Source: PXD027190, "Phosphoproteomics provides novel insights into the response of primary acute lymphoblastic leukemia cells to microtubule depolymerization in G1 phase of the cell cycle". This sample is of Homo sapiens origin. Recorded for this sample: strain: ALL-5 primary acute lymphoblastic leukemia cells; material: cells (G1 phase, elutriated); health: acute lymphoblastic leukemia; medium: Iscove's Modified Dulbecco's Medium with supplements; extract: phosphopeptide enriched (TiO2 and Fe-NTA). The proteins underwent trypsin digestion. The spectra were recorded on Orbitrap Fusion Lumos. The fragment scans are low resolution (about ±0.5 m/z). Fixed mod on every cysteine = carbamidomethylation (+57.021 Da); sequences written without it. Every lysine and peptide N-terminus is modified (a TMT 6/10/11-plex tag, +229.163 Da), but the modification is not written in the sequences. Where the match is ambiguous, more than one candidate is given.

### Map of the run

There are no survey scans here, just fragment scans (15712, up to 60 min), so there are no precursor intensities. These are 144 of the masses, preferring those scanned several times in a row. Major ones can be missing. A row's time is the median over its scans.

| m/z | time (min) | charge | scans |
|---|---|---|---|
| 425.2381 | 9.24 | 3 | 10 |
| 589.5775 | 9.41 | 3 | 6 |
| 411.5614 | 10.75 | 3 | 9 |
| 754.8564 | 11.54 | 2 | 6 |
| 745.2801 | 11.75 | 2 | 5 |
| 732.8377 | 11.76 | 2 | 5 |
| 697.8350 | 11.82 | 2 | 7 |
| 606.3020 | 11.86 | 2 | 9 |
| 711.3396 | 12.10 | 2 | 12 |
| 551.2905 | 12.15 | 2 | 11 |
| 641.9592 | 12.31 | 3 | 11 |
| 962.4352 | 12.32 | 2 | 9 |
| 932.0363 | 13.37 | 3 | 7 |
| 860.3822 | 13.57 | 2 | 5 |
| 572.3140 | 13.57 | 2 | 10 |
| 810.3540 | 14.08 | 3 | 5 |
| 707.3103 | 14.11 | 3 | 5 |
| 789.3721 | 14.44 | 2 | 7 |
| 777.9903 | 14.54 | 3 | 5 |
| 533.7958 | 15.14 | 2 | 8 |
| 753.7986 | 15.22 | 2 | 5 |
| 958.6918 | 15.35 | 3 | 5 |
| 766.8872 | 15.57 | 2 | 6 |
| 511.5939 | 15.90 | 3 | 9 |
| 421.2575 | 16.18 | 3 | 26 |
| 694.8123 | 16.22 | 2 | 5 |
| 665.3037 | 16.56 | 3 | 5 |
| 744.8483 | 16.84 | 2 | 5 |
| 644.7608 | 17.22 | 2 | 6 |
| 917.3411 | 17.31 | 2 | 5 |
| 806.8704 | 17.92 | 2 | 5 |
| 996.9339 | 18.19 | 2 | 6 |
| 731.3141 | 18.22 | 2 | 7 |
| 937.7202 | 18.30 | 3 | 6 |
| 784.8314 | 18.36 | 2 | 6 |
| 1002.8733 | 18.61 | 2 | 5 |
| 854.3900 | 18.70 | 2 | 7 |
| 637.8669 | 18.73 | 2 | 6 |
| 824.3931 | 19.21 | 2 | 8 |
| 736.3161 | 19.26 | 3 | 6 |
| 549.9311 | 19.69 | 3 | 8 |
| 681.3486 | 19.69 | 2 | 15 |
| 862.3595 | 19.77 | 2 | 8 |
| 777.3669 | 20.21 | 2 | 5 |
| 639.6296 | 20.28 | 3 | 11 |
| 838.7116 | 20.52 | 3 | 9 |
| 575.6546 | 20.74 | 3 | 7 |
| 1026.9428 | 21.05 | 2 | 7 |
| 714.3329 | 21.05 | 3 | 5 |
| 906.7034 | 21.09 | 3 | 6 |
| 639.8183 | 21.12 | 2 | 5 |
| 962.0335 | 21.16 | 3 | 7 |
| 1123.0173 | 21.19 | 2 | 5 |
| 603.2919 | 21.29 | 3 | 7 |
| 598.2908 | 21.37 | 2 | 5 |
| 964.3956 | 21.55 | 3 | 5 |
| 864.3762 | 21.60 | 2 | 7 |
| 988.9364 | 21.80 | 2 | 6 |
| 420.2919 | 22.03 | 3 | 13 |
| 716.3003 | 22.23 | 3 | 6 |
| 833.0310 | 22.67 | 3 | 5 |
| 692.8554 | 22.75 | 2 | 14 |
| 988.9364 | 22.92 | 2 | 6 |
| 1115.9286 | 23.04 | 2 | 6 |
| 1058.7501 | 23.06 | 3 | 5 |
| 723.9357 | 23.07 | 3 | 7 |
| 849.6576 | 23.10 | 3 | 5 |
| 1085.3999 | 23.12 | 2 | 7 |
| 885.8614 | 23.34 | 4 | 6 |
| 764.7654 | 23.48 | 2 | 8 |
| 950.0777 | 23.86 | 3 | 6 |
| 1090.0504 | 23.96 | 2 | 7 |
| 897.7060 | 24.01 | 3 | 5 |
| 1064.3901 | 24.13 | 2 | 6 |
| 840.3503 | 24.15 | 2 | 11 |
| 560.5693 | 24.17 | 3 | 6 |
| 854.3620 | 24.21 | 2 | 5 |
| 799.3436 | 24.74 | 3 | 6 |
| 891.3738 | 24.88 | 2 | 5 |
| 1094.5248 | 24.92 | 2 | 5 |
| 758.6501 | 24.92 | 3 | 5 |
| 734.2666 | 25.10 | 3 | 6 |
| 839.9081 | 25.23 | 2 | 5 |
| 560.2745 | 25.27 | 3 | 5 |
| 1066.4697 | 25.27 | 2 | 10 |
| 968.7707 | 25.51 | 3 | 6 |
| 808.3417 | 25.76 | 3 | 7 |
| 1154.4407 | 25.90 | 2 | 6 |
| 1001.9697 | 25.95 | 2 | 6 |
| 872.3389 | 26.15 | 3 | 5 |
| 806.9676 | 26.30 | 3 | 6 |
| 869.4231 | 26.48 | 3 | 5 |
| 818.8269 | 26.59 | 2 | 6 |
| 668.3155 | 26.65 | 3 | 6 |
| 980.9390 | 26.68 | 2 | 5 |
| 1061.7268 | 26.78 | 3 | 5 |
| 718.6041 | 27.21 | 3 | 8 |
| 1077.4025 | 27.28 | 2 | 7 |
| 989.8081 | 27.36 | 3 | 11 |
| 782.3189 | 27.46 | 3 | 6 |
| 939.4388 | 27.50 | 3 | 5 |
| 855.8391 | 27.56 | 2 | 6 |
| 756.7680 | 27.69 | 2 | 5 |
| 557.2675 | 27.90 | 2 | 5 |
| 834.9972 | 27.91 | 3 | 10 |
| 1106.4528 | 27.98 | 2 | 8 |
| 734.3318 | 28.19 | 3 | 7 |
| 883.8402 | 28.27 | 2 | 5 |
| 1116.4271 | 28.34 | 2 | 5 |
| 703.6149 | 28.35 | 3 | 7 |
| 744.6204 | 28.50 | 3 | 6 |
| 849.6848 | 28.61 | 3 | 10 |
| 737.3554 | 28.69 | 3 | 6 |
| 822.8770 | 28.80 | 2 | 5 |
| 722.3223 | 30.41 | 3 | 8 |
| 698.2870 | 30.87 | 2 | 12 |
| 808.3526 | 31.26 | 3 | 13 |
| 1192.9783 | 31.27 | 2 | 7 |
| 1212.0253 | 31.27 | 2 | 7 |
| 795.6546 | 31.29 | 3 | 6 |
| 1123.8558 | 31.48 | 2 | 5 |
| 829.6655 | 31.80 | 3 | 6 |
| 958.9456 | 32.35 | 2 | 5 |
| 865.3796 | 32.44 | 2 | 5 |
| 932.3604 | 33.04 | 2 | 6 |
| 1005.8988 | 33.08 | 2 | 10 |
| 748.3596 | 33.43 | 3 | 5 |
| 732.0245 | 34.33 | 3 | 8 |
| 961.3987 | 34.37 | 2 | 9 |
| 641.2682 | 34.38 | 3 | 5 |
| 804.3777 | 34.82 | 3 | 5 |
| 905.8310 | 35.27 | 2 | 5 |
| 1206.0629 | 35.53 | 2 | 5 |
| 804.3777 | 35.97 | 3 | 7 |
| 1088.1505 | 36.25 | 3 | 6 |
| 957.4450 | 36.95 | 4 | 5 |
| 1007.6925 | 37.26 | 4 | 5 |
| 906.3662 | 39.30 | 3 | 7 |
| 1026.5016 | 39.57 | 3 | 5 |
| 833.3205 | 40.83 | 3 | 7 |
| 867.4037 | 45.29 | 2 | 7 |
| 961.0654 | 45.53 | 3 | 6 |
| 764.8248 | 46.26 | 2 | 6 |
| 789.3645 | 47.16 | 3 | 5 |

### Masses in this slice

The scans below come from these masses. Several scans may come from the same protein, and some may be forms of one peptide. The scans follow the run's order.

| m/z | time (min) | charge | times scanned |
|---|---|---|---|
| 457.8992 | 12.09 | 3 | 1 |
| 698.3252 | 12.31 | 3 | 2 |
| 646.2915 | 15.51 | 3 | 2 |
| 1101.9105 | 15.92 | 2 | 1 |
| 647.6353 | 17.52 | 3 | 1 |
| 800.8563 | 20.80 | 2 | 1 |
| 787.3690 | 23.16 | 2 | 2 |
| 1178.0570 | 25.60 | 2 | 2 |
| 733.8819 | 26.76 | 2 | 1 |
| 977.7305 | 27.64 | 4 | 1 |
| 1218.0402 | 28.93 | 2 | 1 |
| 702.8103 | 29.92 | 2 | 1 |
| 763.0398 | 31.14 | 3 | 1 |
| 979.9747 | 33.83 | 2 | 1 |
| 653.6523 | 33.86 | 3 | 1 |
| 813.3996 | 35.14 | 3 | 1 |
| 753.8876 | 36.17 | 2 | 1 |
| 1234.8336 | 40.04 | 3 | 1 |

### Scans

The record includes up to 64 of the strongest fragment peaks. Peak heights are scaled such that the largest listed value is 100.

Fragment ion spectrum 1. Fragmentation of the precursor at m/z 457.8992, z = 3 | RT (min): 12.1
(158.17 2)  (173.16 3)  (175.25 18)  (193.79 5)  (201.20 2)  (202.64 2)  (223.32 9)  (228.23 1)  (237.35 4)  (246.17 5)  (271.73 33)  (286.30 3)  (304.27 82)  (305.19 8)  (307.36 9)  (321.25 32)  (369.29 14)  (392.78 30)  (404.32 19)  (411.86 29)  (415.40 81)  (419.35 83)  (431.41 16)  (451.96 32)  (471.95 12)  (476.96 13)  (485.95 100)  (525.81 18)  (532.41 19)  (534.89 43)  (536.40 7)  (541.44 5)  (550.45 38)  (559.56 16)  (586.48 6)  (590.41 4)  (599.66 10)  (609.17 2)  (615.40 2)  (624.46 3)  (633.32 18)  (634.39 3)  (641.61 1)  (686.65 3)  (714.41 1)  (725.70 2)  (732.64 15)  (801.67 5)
Peptide call: RS[Phospho]SVTVEER
ID confidence: 90%
Other possibilities: LSLSRS[Phospho]DER (prob. 5%)
Labelled peaks (top candidate): y1-NH3 (158.17), y1 (175.25), b1 2+ (193.79), b3-H3PO4 2+ (271.73), y2-H2O (286.30), y2 (304.27), b5-H2O 2+ (411.86), prec-H2O 3+ (451.96), b7-H3PO4 2+ (485.95), b7-H2O 2+ (525.81), y4 (532.41), b7 2+ (534.89), b2-NH3 (536.40), b8-H3PO4 2+ (550.45), b8-H2O 2+ (590.41), b8 2+ (599.66), y5 (633.32), y5 iso1 (634.39), b4-H3PO4 (641.61), y6 (732.64)

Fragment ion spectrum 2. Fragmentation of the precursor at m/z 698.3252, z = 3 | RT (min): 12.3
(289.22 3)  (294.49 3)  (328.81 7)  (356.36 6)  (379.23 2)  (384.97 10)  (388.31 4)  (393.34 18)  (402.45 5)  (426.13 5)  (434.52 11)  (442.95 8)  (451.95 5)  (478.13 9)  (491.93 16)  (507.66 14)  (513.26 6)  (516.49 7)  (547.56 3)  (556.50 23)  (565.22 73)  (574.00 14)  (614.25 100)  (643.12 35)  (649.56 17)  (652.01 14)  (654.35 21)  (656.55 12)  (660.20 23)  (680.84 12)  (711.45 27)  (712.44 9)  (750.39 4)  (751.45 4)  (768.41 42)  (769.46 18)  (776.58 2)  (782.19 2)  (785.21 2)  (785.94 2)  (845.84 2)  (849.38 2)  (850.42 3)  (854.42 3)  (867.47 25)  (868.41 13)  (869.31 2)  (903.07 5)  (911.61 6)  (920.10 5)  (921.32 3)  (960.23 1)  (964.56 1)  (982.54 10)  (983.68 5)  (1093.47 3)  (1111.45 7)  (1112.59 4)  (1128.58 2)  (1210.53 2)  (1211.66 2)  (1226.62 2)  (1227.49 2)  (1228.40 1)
Peptide call: RSNS[Phospho]EVEDVGPTSHNR
ID confidence: 65%
Other possibilities: RS[Phospho]NSEVEDVGPTSHNR (prob. 35%)
From: Probable ATP-dependent RNA helicase DDX10 (DDX10, Q13206)
Labelled peaks (top candidate): y2 (289.22), b4-H3PO4 2+ (328.81), y6 2+ (356.36), y7 2+ (384.97), b5-H3PO4 2+ (393.34), y8 2+ (434.52), b6-H3PO4 2+ (442.95), y9 2+ or b6 2+ (491.93), b7-H3PO4 2+ (507.66), y4 (513.26), y10 2+ or b7 2+ (556.50), b8-H3PO4 2+ (565.22), y5 or b8 2+ (614.25), b10-H3PO4 2+ (643.12), b9-H2O 2+ (654.35), b4-H3PO4 (656.55), y6 (711.45), y6 iso1 (712.44), y7-H2O (750.39), y7-NH3 (751.45), y7 (768.41), y7 iso1 (769.46), y8-NH3 (850.42), y8 (867.47), y8 iso1 (868.41), b14 2+ (903.07), y9 or b6 (982.54), b8-H3PO4 (1128.58), y11 (1210.53), b8 (1226.62), b8 iso1 (1227.49)

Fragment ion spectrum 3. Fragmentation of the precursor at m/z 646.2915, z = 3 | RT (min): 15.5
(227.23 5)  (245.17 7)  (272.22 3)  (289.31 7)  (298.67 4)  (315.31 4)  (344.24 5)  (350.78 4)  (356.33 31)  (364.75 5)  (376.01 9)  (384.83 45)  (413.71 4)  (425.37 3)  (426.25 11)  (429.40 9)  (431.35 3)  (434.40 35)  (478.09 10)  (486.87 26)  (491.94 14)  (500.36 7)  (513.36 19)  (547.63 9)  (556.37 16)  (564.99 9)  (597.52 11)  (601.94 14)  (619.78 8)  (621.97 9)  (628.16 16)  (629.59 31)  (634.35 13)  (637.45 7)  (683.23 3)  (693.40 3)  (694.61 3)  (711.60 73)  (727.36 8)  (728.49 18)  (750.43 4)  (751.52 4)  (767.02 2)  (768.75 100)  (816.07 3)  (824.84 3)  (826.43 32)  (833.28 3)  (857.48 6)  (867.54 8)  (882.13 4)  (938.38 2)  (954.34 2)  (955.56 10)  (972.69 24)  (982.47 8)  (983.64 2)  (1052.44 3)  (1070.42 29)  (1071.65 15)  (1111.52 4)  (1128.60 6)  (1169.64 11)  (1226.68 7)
Peptide call: SNS[Phospho]EVEDVGPTSHNR
ID confidence: 80%
Other possibilities: S[Phospho]NSEVEDVGPTSHNR (prob. 20%)
From: Probable ATP-dependent RNA helicase DDX10 (DDX10, Q13206)
Labelled peaks (top candidate): y2-NH3 (272.22), y6 2+ (356.33), y7-H2O 2+ (376.01), y7 2+ (384.83), y8-H2O 2+ (425.37), y3 (426.25), b2 (431.35), y8 2+ (434.40), b7-H3PO4 2+ (486.87), y9 2+ (491.94), b3-H3PO4 (500.36), y4 (513.36), y10-H2O 2+ (547.63), y10 2+ (556.37), b9-H3PO4 2+ (564.99), b4-H3PO4 (629.59), y6-H2O (693.40), y6 (711.60), b4 (727.36), b5-H3PO4 (728.49), y7-H2O (750.43), y7 (768.75), b13-H2O 2+ (816.07), b5 (826.43), b14-H3PO4 2+ (833.28), b6-H3PO4 (857.48), y8 (867.54), b14 2+ (882.13), b6-NH3 (938.38), b6 (955.56), b7-H3PO4 (972.69), y9 (982.47), y9 iso1 (983.64), b7-H2O (1052.44), b7 (1070.42), y10 (1111.52), b9-H3PO4 (1128.60), b8 (1169.64), b9 (1226.68)

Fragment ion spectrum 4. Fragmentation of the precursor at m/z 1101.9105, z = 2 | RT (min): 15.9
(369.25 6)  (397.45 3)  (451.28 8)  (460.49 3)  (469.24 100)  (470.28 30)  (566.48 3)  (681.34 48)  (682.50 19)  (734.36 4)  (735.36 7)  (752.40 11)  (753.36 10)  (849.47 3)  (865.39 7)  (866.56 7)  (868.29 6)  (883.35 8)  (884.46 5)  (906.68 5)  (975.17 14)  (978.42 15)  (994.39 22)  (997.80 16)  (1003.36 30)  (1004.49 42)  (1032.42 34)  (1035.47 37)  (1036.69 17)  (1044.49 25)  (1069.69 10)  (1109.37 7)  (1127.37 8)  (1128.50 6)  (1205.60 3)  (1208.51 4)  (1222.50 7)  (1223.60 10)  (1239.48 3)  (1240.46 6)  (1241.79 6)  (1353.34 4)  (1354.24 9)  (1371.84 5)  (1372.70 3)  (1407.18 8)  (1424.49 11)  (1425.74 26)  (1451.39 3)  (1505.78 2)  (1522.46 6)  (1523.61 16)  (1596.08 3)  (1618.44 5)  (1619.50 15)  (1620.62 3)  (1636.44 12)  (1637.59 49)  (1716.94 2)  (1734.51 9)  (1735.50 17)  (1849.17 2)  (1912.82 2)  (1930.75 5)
Peptide call: no confident match

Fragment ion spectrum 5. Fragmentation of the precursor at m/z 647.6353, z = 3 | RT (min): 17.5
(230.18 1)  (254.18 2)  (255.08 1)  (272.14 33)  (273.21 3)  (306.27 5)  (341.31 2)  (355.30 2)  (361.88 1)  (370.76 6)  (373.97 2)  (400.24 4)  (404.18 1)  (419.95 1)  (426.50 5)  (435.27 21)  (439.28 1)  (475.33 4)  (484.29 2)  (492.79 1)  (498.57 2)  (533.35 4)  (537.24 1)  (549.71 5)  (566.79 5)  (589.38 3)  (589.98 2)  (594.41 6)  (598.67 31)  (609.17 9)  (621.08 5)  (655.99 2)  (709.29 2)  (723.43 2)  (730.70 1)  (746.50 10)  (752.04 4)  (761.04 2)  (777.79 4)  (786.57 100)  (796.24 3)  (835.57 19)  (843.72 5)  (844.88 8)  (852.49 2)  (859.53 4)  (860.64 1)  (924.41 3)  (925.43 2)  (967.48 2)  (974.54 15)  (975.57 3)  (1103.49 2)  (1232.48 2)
Peptide call: SSENVLDEEGGRS[Phospho]PR
ID confidence: 99%
Other possibilities: n/a
From: Microtubule-associated serine/threonine-protein kinase 3 (MAST3, O60307)
Labelled peaks: y2 (272.14), y6-H3PO4 2+ (306.27), y3-H3PO4 (341.31), y7-H3PO4 2+ (370.76), y8-H3PO4 2+ (435.27), y8-H2O 2+ (475.33), b3 (533.35), y10-H2O 2+ (589.38), y10 2+ (598.67), y12-H3PO4 2+ (655.99), y6 (709.29), b5 (746.50), b12 2+ (752.04), b13-H3PO4 2+ (786.57), b13 2+ (835.57), b6 (859.53), b6 iso1 (860.64), y8 (967.48), b7 (974.54), b7 iso1 (975.57), b8 (1103.49)

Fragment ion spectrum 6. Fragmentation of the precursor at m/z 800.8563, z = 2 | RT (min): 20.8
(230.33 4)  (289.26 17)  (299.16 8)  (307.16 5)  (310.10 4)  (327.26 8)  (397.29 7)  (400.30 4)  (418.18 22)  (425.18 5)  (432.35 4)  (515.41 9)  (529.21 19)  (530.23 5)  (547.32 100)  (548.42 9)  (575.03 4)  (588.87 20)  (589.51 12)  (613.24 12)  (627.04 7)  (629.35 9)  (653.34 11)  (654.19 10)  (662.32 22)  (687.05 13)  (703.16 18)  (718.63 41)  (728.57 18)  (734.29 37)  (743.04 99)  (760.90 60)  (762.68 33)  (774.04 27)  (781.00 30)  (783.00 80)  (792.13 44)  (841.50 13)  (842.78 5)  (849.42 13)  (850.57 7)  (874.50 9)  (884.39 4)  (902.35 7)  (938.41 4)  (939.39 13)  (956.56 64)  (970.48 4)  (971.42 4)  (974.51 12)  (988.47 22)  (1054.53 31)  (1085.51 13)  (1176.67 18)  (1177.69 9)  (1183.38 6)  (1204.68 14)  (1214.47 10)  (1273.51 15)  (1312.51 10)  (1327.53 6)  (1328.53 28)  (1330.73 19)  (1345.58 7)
Peptide call: S[Phospho]SENVLDEEGGR
ID confidence: 98%
Other possibilities: n/a
From: Microtubule-associated serine/threonine-protein kinase 3 (MAST3, O60307)
Labelled peaks: y3 (289.26), b1 (397.29), y4-H2O (400.30), y4 (418.18), b3-H3PO4 (515.41), y5-H2O (529.21), y5 (547.32), y5 iso1 (548.42), b3 (613.24), b4-H3PO4 (629.35), y6 (662.32), b5-H3PO4 (728.57), prec-H2O 2+ (792.13), b6-H3PO4 (841.50), y8 (874.50), b6 (939.39), b7-H3PO4 (956.56), y9-H2O (970.48), y9 (988.47), b7 (1054.53), b8-H3PO4 (1085.51), y11 (1204.68), b9 (1312.51), b11-H3PO4 (1328.53)

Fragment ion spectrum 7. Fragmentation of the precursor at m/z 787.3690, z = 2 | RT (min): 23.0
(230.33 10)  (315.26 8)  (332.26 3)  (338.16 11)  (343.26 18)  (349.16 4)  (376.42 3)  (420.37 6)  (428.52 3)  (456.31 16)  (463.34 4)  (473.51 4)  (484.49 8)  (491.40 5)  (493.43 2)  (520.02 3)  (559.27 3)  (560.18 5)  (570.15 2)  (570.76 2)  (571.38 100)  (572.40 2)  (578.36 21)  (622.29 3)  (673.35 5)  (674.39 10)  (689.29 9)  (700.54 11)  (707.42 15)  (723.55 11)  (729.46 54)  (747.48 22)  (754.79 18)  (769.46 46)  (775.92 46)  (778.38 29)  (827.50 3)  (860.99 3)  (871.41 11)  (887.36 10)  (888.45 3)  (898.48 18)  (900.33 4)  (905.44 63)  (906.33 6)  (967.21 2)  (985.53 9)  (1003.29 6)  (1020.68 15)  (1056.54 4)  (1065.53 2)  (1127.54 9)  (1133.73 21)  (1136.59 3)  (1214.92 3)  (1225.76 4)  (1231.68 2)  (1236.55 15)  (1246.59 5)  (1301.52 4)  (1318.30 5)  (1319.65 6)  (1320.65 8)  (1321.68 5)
Peptide call: LLDES[Phospho]ESAASSR
ID confidence: 99%
Other possibilities: n/a
From: Mesoderm induction early response protein 1 (MIER1, Q8N108)
Labelled peaks: a1 (315.26), y3-NH3 (332.26), b1 (343.26), y3 (349.16), y4 (420.37), b2 (456.31), y5 (491.40), b3 (571.38), b3 iso1 (572.40), y6 (578.36), y7-H2O (689.29), b4 (700.54), y7 (707.42), b5-H3PO4 (769.46), prec-H2O 2+ (778.38), b6-H3PO4 (898.48), y9-H3PO4 (905.44), y9-H3PO4 iso1 (906.33), b7-H3PO4 (985.53), y9 (1003.29), b8-H3PO4 (1056.54), b7-H2O (1065.53), b9-H3PO4 (1127.54), b8-H2O (1136.59)

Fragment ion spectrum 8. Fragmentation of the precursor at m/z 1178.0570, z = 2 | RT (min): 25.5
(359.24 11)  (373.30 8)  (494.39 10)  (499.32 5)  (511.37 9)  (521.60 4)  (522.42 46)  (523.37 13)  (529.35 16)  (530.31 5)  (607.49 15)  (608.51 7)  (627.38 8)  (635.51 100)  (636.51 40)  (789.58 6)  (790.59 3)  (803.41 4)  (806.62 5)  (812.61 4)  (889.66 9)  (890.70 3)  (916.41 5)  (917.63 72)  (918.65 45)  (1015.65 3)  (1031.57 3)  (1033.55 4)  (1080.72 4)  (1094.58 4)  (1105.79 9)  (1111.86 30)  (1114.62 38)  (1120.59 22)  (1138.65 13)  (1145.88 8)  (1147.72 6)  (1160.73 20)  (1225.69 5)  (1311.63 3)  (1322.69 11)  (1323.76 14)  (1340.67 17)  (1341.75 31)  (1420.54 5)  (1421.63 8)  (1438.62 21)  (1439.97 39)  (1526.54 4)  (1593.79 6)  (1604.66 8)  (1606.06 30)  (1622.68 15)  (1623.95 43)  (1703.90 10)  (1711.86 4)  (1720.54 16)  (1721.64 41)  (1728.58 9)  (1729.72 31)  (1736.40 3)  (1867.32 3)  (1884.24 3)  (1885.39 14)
Peptide call: EYIPGQPPLSQSSDSS[Phospho]PTR
ID confidence: 85%
Other possibilities: EYIPGQPPLSQSSDS[Phospho]SPTR (prob. 15%)
From: Bifunctional glutamate/proline--tRNA ligase (EPRS1, P07814)
Labelled peaks (top candidate): b1 (359.24), y3 (373.30), a2 (494.39), b2 (522.42), b2 iso1 (523.37), y5-H3PO4 (529.35), y5-H3PO4 iso1 (530.31), a3 (607.49), y5 (627.38), b3 (635.51), b3 iso1 (636.51), b5 (789.58), b5 iso1 (790.59), a6 (889.66), y8 (916.41), b6 (917.63), b6 iso1 (918.65), y10-H3PO4 (1033.55), b8-NH3 (1094.58), b8 (1111.86), b10 (1311.63), y12-H2O (1323.76), y13-H3PO4 (1340.67), y12 (1341.75), y13-NH3 (1421.63), y13 (1438.62), b11 (1439.97), y16-H3PO4 (1622.68), y15 (1623.95), y16-NH3 (1703.90), b14-NH3 (1711.86)

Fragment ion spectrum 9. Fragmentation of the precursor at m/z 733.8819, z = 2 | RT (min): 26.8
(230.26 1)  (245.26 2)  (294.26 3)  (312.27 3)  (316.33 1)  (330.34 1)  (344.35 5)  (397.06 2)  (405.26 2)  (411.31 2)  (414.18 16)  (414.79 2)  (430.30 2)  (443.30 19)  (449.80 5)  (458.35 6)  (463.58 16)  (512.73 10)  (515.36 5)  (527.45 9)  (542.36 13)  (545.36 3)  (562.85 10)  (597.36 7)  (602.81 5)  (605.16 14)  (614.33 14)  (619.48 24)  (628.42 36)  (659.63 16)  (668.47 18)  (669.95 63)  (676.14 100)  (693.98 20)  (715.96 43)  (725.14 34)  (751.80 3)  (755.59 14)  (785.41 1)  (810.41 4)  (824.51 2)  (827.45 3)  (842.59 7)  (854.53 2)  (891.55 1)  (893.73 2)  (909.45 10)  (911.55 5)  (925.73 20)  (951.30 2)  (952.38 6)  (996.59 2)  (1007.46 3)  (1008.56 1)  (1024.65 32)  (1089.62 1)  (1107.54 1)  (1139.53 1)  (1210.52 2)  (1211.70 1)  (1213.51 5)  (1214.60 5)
Peptide call: NNS[Phospho]SGRVPTII
ID confidence: 55%
Other possibilities: NNSS[Phospho]GRVPTII (prob. 45%)
From: Arf-GAP with GTPase, ANK repeat and PH domain-containing protein 1 (AGAP1, Q9UPQ3)
Labelled peaks (top candidate): y2 (245.26), b1 (344.35), b6-H3PO4 2+ (414.18), a2 (430.30), y4 (443.30), b2 (458.35), b7 2+ or b8-H3PO4 2+ (512.73), b3-H3PO4 (527.45), y5 (542.36), a3 (597.36), b4-H3PO4 (614.33), b10-H3PO4 2+ (619.48), b10 2+ (668.47), prec-H2O 2+ (725.14), y7 (755.59), y8-H2O (824.51), b6-H3PO4 (827.45), y8 (842.59), y9-H3PO4 (911.55), b6 (925.73), b7-NH3 (1007.46), b7-NH3 iso1 (1008.56), b7 (1024.65)

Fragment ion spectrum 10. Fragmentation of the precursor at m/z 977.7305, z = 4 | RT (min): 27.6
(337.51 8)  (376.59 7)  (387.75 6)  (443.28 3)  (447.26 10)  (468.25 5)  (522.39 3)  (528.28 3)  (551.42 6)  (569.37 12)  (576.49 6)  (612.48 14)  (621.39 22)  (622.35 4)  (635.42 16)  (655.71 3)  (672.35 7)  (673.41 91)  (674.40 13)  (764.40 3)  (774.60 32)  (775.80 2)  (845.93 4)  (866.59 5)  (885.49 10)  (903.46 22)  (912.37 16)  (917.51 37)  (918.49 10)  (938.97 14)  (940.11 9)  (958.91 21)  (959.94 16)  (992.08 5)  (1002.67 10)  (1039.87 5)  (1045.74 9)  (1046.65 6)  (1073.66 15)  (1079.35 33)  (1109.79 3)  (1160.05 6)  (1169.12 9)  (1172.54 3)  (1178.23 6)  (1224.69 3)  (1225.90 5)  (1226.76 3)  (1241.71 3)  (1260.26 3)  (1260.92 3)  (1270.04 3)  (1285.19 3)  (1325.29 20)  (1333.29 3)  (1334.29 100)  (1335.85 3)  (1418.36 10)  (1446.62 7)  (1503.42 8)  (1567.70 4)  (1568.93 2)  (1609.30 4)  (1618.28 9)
Peptide call: EYIPGQPPLSQSSDSS[Phospho]PTRNSEPAGLETPEAK
ID confidence: 45%
Other possibilities: EYIPGQPPLSQSS[Phospho]DSSPTRNSEPAGLETPEAK (prob. 10%); EYIPGQPPLSQSSDS[Phospho]SPTRNSEPAGLETPEAK (prob. 10%); EYIPGQPPLS[Phospho]QSSDSSPTRNSEPAGLETPEAK (prob. 10%)
From: Bifunctional glutamate/proline--tRNA ligase (EPRS1, P07814)
Labelled peaks (top candidate): y4 2+ (337.51), y5 2+ (387.75), y2 (447.26), b2 (522.39), y3 (576.49), y10 2+ (621.39), b3 (635.42), y4 (673.41), y4 iso1 (674.40), y5 (774.60), y5 iso1 (775.80), y6-H2O (885.49), y6 (903.46), b6 (917.51), b6 iso1 (918.49), y8 (1073.66), b19-H2O 2+ (1160.05), b19 2+ (1169.12), y10 (1241.71), b22-H3PO4 2+ (1285.19), b22-H2O 2+ (1325.29), b22 2+ (1334.29), b24 2+ (1418.36), b25 2+ (1446.62), b26 2+ (1503.42), b27 2+ (1567.70), b28-H2O 2+ (1609.30), b28 2+ or b29-H3PO4 2+ (1618.28)

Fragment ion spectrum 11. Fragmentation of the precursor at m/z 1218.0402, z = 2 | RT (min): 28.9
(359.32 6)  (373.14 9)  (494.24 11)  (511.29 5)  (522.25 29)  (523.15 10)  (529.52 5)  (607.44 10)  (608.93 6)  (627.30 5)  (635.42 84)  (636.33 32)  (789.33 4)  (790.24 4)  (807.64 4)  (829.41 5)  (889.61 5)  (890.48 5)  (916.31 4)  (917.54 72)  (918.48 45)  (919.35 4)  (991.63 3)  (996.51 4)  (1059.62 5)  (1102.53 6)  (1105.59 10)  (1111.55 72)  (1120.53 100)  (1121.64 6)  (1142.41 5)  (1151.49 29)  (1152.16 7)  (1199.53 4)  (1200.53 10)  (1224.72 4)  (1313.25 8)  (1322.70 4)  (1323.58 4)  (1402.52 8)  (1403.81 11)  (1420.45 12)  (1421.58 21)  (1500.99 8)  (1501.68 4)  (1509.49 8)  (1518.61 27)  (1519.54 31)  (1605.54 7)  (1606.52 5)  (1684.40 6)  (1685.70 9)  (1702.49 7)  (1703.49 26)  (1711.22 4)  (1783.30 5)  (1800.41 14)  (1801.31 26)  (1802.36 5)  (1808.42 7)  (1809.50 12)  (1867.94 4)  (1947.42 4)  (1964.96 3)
Against scan 8, this peptide measures about 79.97 Da heavier. The peaks in common include that scan's b2, b3, b5, b6, b8, y3, y5 and y8. Shifted by that mass: that scan's b11 to 1519.54, y12 to 1421.58, y13 to 1518.61, y15 to 1703.49.
Peptide call: EYIPGQPPLS[Phospho]QSSDSS[Phospho]PTR
ID confidence: 75%
Other possibilities: EYIPGQPPLS[Phospho]QSSDS[Phospho]SPTR (prob. 15%)
From: Bifunctional glutamate/proline--tRNA ligase (EPRS1, P07814)
Labelled peaks (top candidate): b1 (359.32), y3 (373.14), a2 (494.24), b2 (522.25), b2 iso1 (523.15), a3 (607.44), y5 (627.30), b3 (635.42), b3 iso1 (636.33), b5 (789.33), y7 (829.41), a6 (889.61), y8 (916.31), b6 (917.54), b6 iso1 (918.48), b7-H2O (996.51), b8 (1111.55), b9 (1224.72), y13-H3PO4 (1420.45), y12 (1421.58), b11-H2O (1501.68), y13 (1518.61), b11 (1519.54), y15-H3PO4 (1605.54), y15-H3PO4 iso1 (1606.52), y15-H2O (1685.70), y15 (1703.49), y16 (1800.41), a15 (1867.94), b16-H3PO4 (1964.96)

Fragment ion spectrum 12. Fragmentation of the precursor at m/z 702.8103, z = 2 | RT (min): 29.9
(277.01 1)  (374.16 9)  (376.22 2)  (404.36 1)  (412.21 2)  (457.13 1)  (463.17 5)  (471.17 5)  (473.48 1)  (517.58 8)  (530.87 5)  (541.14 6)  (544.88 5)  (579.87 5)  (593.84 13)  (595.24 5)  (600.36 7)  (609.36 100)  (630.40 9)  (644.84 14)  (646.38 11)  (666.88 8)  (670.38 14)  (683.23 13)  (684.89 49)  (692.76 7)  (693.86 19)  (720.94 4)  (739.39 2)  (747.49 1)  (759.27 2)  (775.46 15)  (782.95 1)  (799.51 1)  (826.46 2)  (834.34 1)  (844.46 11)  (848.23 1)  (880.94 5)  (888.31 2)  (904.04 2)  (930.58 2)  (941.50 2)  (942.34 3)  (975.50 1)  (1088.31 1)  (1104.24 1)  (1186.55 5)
Peptide call: SSLEES[Phospho]PFEA
ID confidence: 99%
Other possibilities: n/a
From: Magnesium-dependent phosphatase 1 (MDP1, Q86V88)
Labelled peaks: y4 (463.17), b3 (517.58), b9-H3PO4 2+ (609.36), y5 (630.40), b4 (646.38), prec-H2O 2+ (693.86), y6 (759.27), b5 (775.46), b6-H3PO4 (844.46), y7 (888.31), b7-H3PO4 (941.50), b6 (942.34), b8 (1186.55)

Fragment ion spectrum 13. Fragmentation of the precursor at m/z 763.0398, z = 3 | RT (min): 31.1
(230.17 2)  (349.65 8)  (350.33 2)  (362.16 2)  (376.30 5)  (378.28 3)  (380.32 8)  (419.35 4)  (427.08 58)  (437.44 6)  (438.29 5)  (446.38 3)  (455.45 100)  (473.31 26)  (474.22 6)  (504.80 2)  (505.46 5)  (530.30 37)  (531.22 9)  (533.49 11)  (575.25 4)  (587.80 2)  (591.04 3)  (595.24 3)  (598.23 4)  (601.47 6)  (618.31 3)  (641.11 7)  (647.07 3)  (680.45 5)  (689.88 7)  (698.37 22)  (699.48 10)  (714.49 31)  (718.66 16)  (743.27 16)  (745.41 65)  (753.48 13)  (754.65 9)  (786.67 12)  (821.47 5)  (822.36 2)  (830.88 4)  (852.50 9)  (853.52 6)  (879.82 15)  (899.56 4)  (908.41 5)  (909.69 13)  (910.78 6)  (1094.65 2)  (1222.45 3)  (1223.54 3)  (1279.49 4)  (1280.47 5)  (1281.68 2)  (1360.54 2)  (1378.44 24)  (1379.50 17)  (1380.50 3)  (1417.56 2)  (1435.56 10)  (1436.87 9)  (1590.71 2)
Peptide call: FAFSS[Phospho]EDEGVGPGPAGPK
ID confidence: 50%
Other possibilities: FAFS[Phospho]SEDEGVGPGPAGPK (prob. 45%)
From: Microtubule-associated serine/threonine-protein kinase 3 (MAST3, O60307)
Labelled peaks (top candidate): y5 2+ (349.65), y1 (376.30), y6 2+ (378.28), y7 2+ (427.08), y8 2+ (455.45), y2 (473.31), y2 iso1 (474.22), y9 2+ (504.80), y3 (530.30), y3 iso1 (531.22), y10 2+ (533.49), b3 (595.24), y4 (601.47), y5-H2O (680.45), b10 2+ (689.88), y5 (698.37), y5 iso1 (699.48), b11 2+ (718.66), b15-H3PO4 2+ (830.88), y7 (852.50), y7 iso1 (853.52), b15 2+ (879.82), y8 (909.69), y8 iso1 (910.78), b8 (1222.45), b9 (1279.49), b10-H3PO4 (1280.47), b10-H2O (1360.54), b10 (1378.44), b10 iso1 (1379.50), b11-H2O (1417.56), b11 (1435.56)

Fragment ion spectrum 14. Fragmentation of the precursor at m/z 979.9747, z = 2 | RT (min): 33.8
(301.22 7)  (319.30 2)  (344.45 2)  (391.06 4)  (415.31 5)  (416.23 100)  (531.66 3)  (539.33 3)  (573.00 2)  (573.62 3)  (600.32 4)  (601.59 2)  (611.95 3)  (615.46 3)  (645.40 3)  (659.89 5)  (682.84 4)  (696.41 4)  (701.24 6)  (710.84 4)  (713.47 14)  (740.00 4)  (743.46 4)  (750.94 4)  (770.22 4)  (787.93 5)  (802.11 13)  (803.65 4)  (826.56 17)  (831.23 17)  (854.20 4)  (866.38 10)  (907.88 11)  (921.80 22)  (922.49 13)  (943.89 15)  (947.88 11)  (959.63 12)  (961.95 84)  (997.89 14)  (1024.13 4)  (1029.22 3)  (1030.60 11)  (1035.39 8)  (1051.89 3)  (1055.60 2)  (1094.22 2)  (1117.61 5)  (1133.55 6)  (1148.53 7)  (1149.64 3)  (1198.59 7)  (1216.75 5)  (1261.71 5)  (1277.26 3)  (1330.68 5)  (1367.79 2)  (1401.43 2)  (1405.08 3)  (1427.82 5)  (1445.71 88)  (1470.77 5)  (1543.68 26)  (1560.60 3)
Peptide call: ADPSLLGFSVNAS[Phospho]SER
ID confidence: 85%
Other possibilities: ADPSLLGFSVNASS[Phospho]ER (prob. 10%)
From: GRB10-interacting GYF protein 2 (GIGYF2, Q6Y7W6)
Labelled peaks (top candidate): b1 (301.22), b2 (416.23), b4 (600.32), y6-H3PO4 (645.40), b5-NH3 (696.41), b5 (713.47), b6 (826.56), b8 (1030.60), y10-H3PO4 (1035.39), b9 (1117.61), y10 (1133.55), y11-H3PO4 (1148.53), y11-H3PO4 iso1 (1149.64), b10 (1216.75), y12-H3PO4 (1261.71), b11 (1330.68), y14-H3PO4 (1445.71), b13-H3PO4 (1470.77), y14 (1543.68)

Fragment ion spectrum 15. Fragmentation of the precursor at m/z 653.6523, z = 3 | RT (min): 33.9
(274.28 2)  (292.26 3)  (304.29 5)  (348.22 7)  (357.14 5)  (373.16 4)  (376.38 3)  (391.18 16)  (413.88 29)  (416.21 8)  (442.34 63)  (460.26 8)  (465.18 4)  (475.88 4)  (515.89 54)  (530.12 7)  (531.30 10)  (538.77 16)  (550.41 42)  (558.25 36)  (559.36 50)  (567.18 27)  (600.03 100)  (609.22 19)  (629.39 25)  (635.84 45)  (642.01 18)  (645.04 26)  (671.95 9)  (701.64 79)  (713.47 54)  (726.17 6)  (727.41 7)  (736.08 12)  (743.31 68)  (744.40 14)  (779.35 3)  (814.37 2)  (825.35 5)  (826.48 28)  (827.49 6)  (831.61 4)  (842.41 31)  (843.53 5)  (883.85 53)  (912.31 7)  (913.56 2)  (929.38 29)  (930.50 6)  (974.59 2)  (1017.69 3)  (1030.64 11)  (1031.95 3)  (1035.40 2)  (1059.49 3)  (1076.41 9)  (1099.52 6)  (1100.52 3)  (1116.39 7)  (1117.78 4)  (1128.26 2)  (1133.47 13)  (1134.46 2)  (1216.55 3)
The same neutral mass as scan 14, in a different charge state and at about the same time. A modification may sit on another residue here, which would move the fragments between the two sites. The peaks in common include scan 14's b5, b6, b8, b9 and y10.
Peptide call: ADPSLLGFSVNASS[Phospho]ER
ID confidence: 50%
Other possibilities: ADPSLLGFSVNAS[Phospho]SER (prob. 45%)
From: GRB10-interacting GYF protein 2 (GIGYF2, Q6Y7W6)
Labelled peaks (top candidate): y2 (304.29), y3-H3PO4 (373.16), b6 2+ (413.88), b2 or y8-H3PO4 2+ (416.21), b7 2+ (442.34), y4-H3PO4 (460.26), y8 2+ (465.18), b8 2+ (515.89), y5-H3PO4 (531.30), y9 2+ (538.77), b9-H2O 2+ (550.41), y4 (558.25), b9 2+ (559.36), y10 2+ (567.18), b10-H2O 2+ (600.03), b10 2+ (609.22), y5 (629.39), b12 2+ (701.64), b5 (713.47), b13-H2O 2+ (736.08), y6 (743.31), b14-H3PO4 2+ (779.35), y7-NH3 (825.35), b6 (826.48), b6 iso1 (827.49), y7 (842.41), y7 iso1 (843.53), y8 (929.38), y8 iso1 (930.50), b8 (1030.64), y10-H3PO4 (1035.40), y9-NH3 (1059.49), y9 (1076.41), b9 (1117.78), y10 (1133.47), y10 iso1 (1134.46)

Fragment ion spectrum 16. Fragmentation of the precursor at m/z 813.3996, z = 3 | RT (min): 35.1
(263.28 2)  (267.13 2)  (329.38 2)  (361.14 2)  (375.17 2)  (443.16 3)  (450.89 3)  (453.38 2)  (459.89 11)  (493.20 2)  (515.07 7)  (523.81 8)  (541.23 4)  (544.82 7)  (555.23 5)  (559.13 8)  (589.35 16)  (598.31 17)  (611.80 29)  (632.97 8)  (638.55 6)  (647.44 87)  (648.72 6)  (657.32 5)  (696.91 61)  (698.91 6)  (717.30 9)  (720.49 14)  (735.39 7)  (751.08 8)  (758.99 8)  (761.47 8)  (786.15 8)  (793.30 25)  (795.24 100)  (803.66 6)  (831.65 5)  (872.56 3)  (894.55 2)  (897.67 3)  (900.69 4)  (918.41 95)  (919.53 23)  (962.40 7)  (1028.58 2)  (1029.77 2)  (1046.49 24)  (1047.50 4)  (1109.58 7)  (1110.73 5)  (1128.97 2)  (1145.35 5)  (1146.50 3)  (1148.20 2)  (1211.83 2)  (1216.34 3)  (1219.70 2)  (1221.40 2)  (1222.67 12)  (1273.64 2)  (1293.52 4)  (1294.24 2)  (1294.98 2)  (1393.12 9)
Peptide call: VYS[Phospho]SSEFLAVQPTPTFAER
ID confidence: 40%
Other possibilities: VYSS[Phospho]SEFLAVQPTPTFAER (prob. 30%); VYSSS[Phospho]EFLAVQPTPTFAER (prob. 25%)
From: Microtubule-associated serine/threonine-protein kinase 3 (MAST3, O60307)
Labelled peaks (top candidate): b1 (329.38), y3 (375.17), y8 2+ (459.89), y9 2+ (523.81), b9-H3PO4 2+ (598.31), b8 2+ (611.80), b9-H2O 2+ (638.55), b9 2+ (647.44), b10 2+ (696.91), y6 (720.49), b5-H3PO4 (735.39), y8 (918.41), y8 iso1 (919.53), b6 (962.40), y9 (1046.49), y9 iso1 (1047.50), b7 (1109.58), b7 iso1 (1110.73), b8 (1222.67), b9 (1293.52)

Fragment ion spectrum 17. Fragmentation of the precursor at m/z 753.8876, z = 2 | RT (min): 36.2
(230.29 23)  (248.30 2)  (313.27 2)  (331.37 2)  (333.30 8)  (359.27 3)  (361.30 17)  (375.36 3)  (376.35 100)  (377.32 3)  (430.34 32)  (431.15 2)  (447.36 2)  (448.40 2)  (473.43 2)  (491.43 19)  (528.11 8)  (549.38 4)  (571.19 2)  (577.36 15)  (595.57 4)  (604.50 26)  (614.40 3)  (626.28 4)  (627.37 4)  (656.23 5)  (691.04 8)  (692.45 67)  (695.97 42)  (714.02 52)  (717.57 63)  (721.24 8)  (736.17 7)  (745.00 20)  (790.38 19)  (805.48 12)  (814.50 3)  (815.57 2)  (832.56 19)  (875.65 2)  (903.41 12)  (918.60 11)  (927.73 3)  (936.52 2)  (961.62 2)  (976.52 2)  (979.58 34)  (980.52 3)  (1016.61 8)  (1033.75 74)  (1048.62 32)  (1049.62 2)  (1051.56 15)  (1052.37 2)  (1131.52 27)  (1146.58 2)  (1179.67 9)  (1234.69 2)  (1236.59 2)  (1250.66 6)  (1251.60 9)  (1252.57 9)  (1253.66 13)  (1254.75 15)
Peptide call: MS[Phospho]FDIIDK
ID confidence: 99%
Other possibilities: n/a
From: SURP and G-patch domain-containing protein 2 (SUGP2, Q8IX01)
Labelled peaks: a1 (333.30), b1 (361.30), y1 (376.35), y1 iso1 (377.32), b2-H3PO4 (430.34), b2-H3PO4 iso1 (431.15), y2-H2O (473.43), y2 (491.43), b3-H3PO4 (577.36), y3 (604.50), b4-H3PO4 (692.45), y4 (717.57), prec-H2O 2+ (745.00), b4 (790.38), b5-H3PO4 (805.48), y5-H2O (814.50), y5 (832.56), b5 (903.41), b6-H3PO4 (918.60), y6-H2O (961.62), y6 (979.58), y6 iso1 (980.52), b6 (1016.61), y7-H3PO4 (1048.62), y7-H3PO4 iso1 (1049.62), b7 (1131.52), y7 (1146.58)

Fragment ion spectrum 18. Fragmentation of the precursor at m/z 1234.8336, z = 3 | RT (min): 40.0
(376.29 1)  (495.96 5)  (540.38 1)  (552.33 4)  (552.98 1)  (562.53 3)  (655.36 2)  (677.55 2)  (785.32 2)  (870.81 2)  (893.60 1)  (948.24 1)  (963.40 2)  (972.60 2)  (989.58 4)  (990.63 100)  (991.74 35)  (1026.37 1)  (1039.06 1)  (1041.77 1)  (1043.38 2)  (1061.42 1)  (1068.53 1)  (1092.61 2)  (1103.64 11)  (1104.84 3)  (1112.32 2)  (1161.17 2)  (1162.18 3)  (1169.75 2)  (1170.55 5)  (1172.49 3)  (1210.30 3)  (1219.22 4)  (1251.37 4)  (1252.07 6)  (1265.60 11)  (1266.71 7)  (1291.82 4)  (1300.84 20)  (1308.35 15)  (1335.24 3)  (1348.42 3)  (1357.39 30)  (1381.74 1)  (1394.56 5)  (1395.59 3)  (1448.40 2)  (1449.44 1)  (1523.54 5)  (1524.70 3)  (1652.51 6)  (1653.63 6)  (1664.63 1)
Peptide call: YFDTNS[Phospho]EVEEES[Phospho]EEDEDYIPSEDWK
ID confidence: 80%
Other possibilities: YFDT[Phospho]NSEVEEES[Phospho]EEDEDYIPSEDWK (prob. 20%)
From: Mesoderm induction early response protein 1 (MIER1, Q8N108)
Labelled peaks (top candidate): y6 2+ (495.96), b2 (540.38), y7 2+ (552.33), y2 (562.53), b3 (655.36), y3 (677.55), y6-H2O (972.60), y6 (990.63), y6 iso1 (991.74), b7-H3PO4 (1068.53), y7 (1103.64), y7 iso1 (1104.84), b17 2+ (1219.22), b18-H3PO4 2+ (1251.37), b8 (1265.60), b18 2+ (1300.84), b19-H3PO4 2+ (1308.35), b19 2+ (1357.39), b9 (1394.56), b9 iso1 (1395.59), b10 (1523.54), b11 (1652.51), b11 iso1 (1653.63)

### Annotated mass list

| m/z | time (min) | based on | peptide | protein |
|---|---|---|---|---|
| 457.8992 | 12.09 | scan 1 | RS[Phospho]SVTVEER | - |
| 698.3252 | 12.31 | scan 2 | RSNS[Phospho]EVEDVGPTSHNR (site uncertain) | DDX10 |
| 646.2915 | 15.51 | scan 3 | SNS[Phospho]EVEDVGPTSHNR (site uncertain) | DDX10 |
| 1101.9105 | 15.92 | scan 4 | not assigned | - |
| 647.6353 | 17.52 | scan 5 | SSENVLDEEGGRS[Phospho]PR | MAST3 |
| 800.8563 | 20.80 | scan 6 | S[Phospho]SENVLDEEGGR | MAST3 |
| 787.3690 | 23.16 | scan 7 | LLDES[Phospho]ESAASSR | MIER1 |
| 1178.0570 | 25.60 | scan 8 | EYIPGQPPLSQSSDSS[Phospho]PTR (site uncertain) | EPRS1 |
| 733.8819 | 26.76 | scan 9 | NNS[Phospho]SGRVPTII (site uncertain) | AGAP1 |
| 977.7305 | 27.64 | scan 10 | EYIPGQPPLSQSSDSS[Phospho]PTRNSEPAGLETPEAK (site uncertain) | EPRS1 |
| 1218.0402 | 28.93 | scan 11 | EYIPGQPPLS[Phospho]QSSDSS[Phospho]PTR (site uncertain) | EPRS1 |
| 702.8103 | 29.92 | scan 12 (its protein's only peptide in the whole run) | SSLEES[Phospho]PFEA | MDP1 (rests on one peptide) |
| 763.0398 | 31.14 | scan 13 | FAFSS[Phospho]EDEGVGPGPAGPK (site uncertain) | MAST3 |
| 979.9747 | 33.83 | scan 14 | ADPSLLGFSVNAS[Phospho]SER (site uncertain) | GIGYF2 |
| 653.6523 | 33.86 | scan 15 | ADPSLLGFSVNASS[Phospho]ER (site uncertain) | GIGYF2 |
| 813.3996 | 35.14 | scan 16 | VYS[Phospho]SSEFLAVQPTPTFAER (site uncertain) | MAST3 |
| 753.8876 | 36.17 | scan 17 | MS[Phospho]FDIIDK | SUGP2 |
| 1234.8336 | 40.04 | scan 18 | YFDTNS[Phospho]EVEEES[Phospho]EEDEDYIPSEDWK (site uncertain) | MIER1 |

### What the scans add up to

- Scans 2 and 3: 2 peptides of Probable ATP-dependent RNA helicase DDX10 (DDX10, Q13206). These scans cover residues 828-843 of its 875 residues.
- Scans 5, 6, 13 and 16: 4 peptides of Microtubule-associated serine/threonine-protein kinase 3 (MAST3, O60307). These scans cover residues 134-148, 707-725 and 789-806 of its 1309 residues.
- Scans 7 and 18: 2 peptides of Mesoderm induction early response protein 1 (MIER1, Q8N108). These scans cover residues 155-179 and 363-374 of its 512 residues.
- Scans 8, 10 and 11: 2 peptides of Bifunctional glutamate/proline--tRNA ligase (EPRS1, P07814). These scans cover residues 871-902 of its 1512 residues.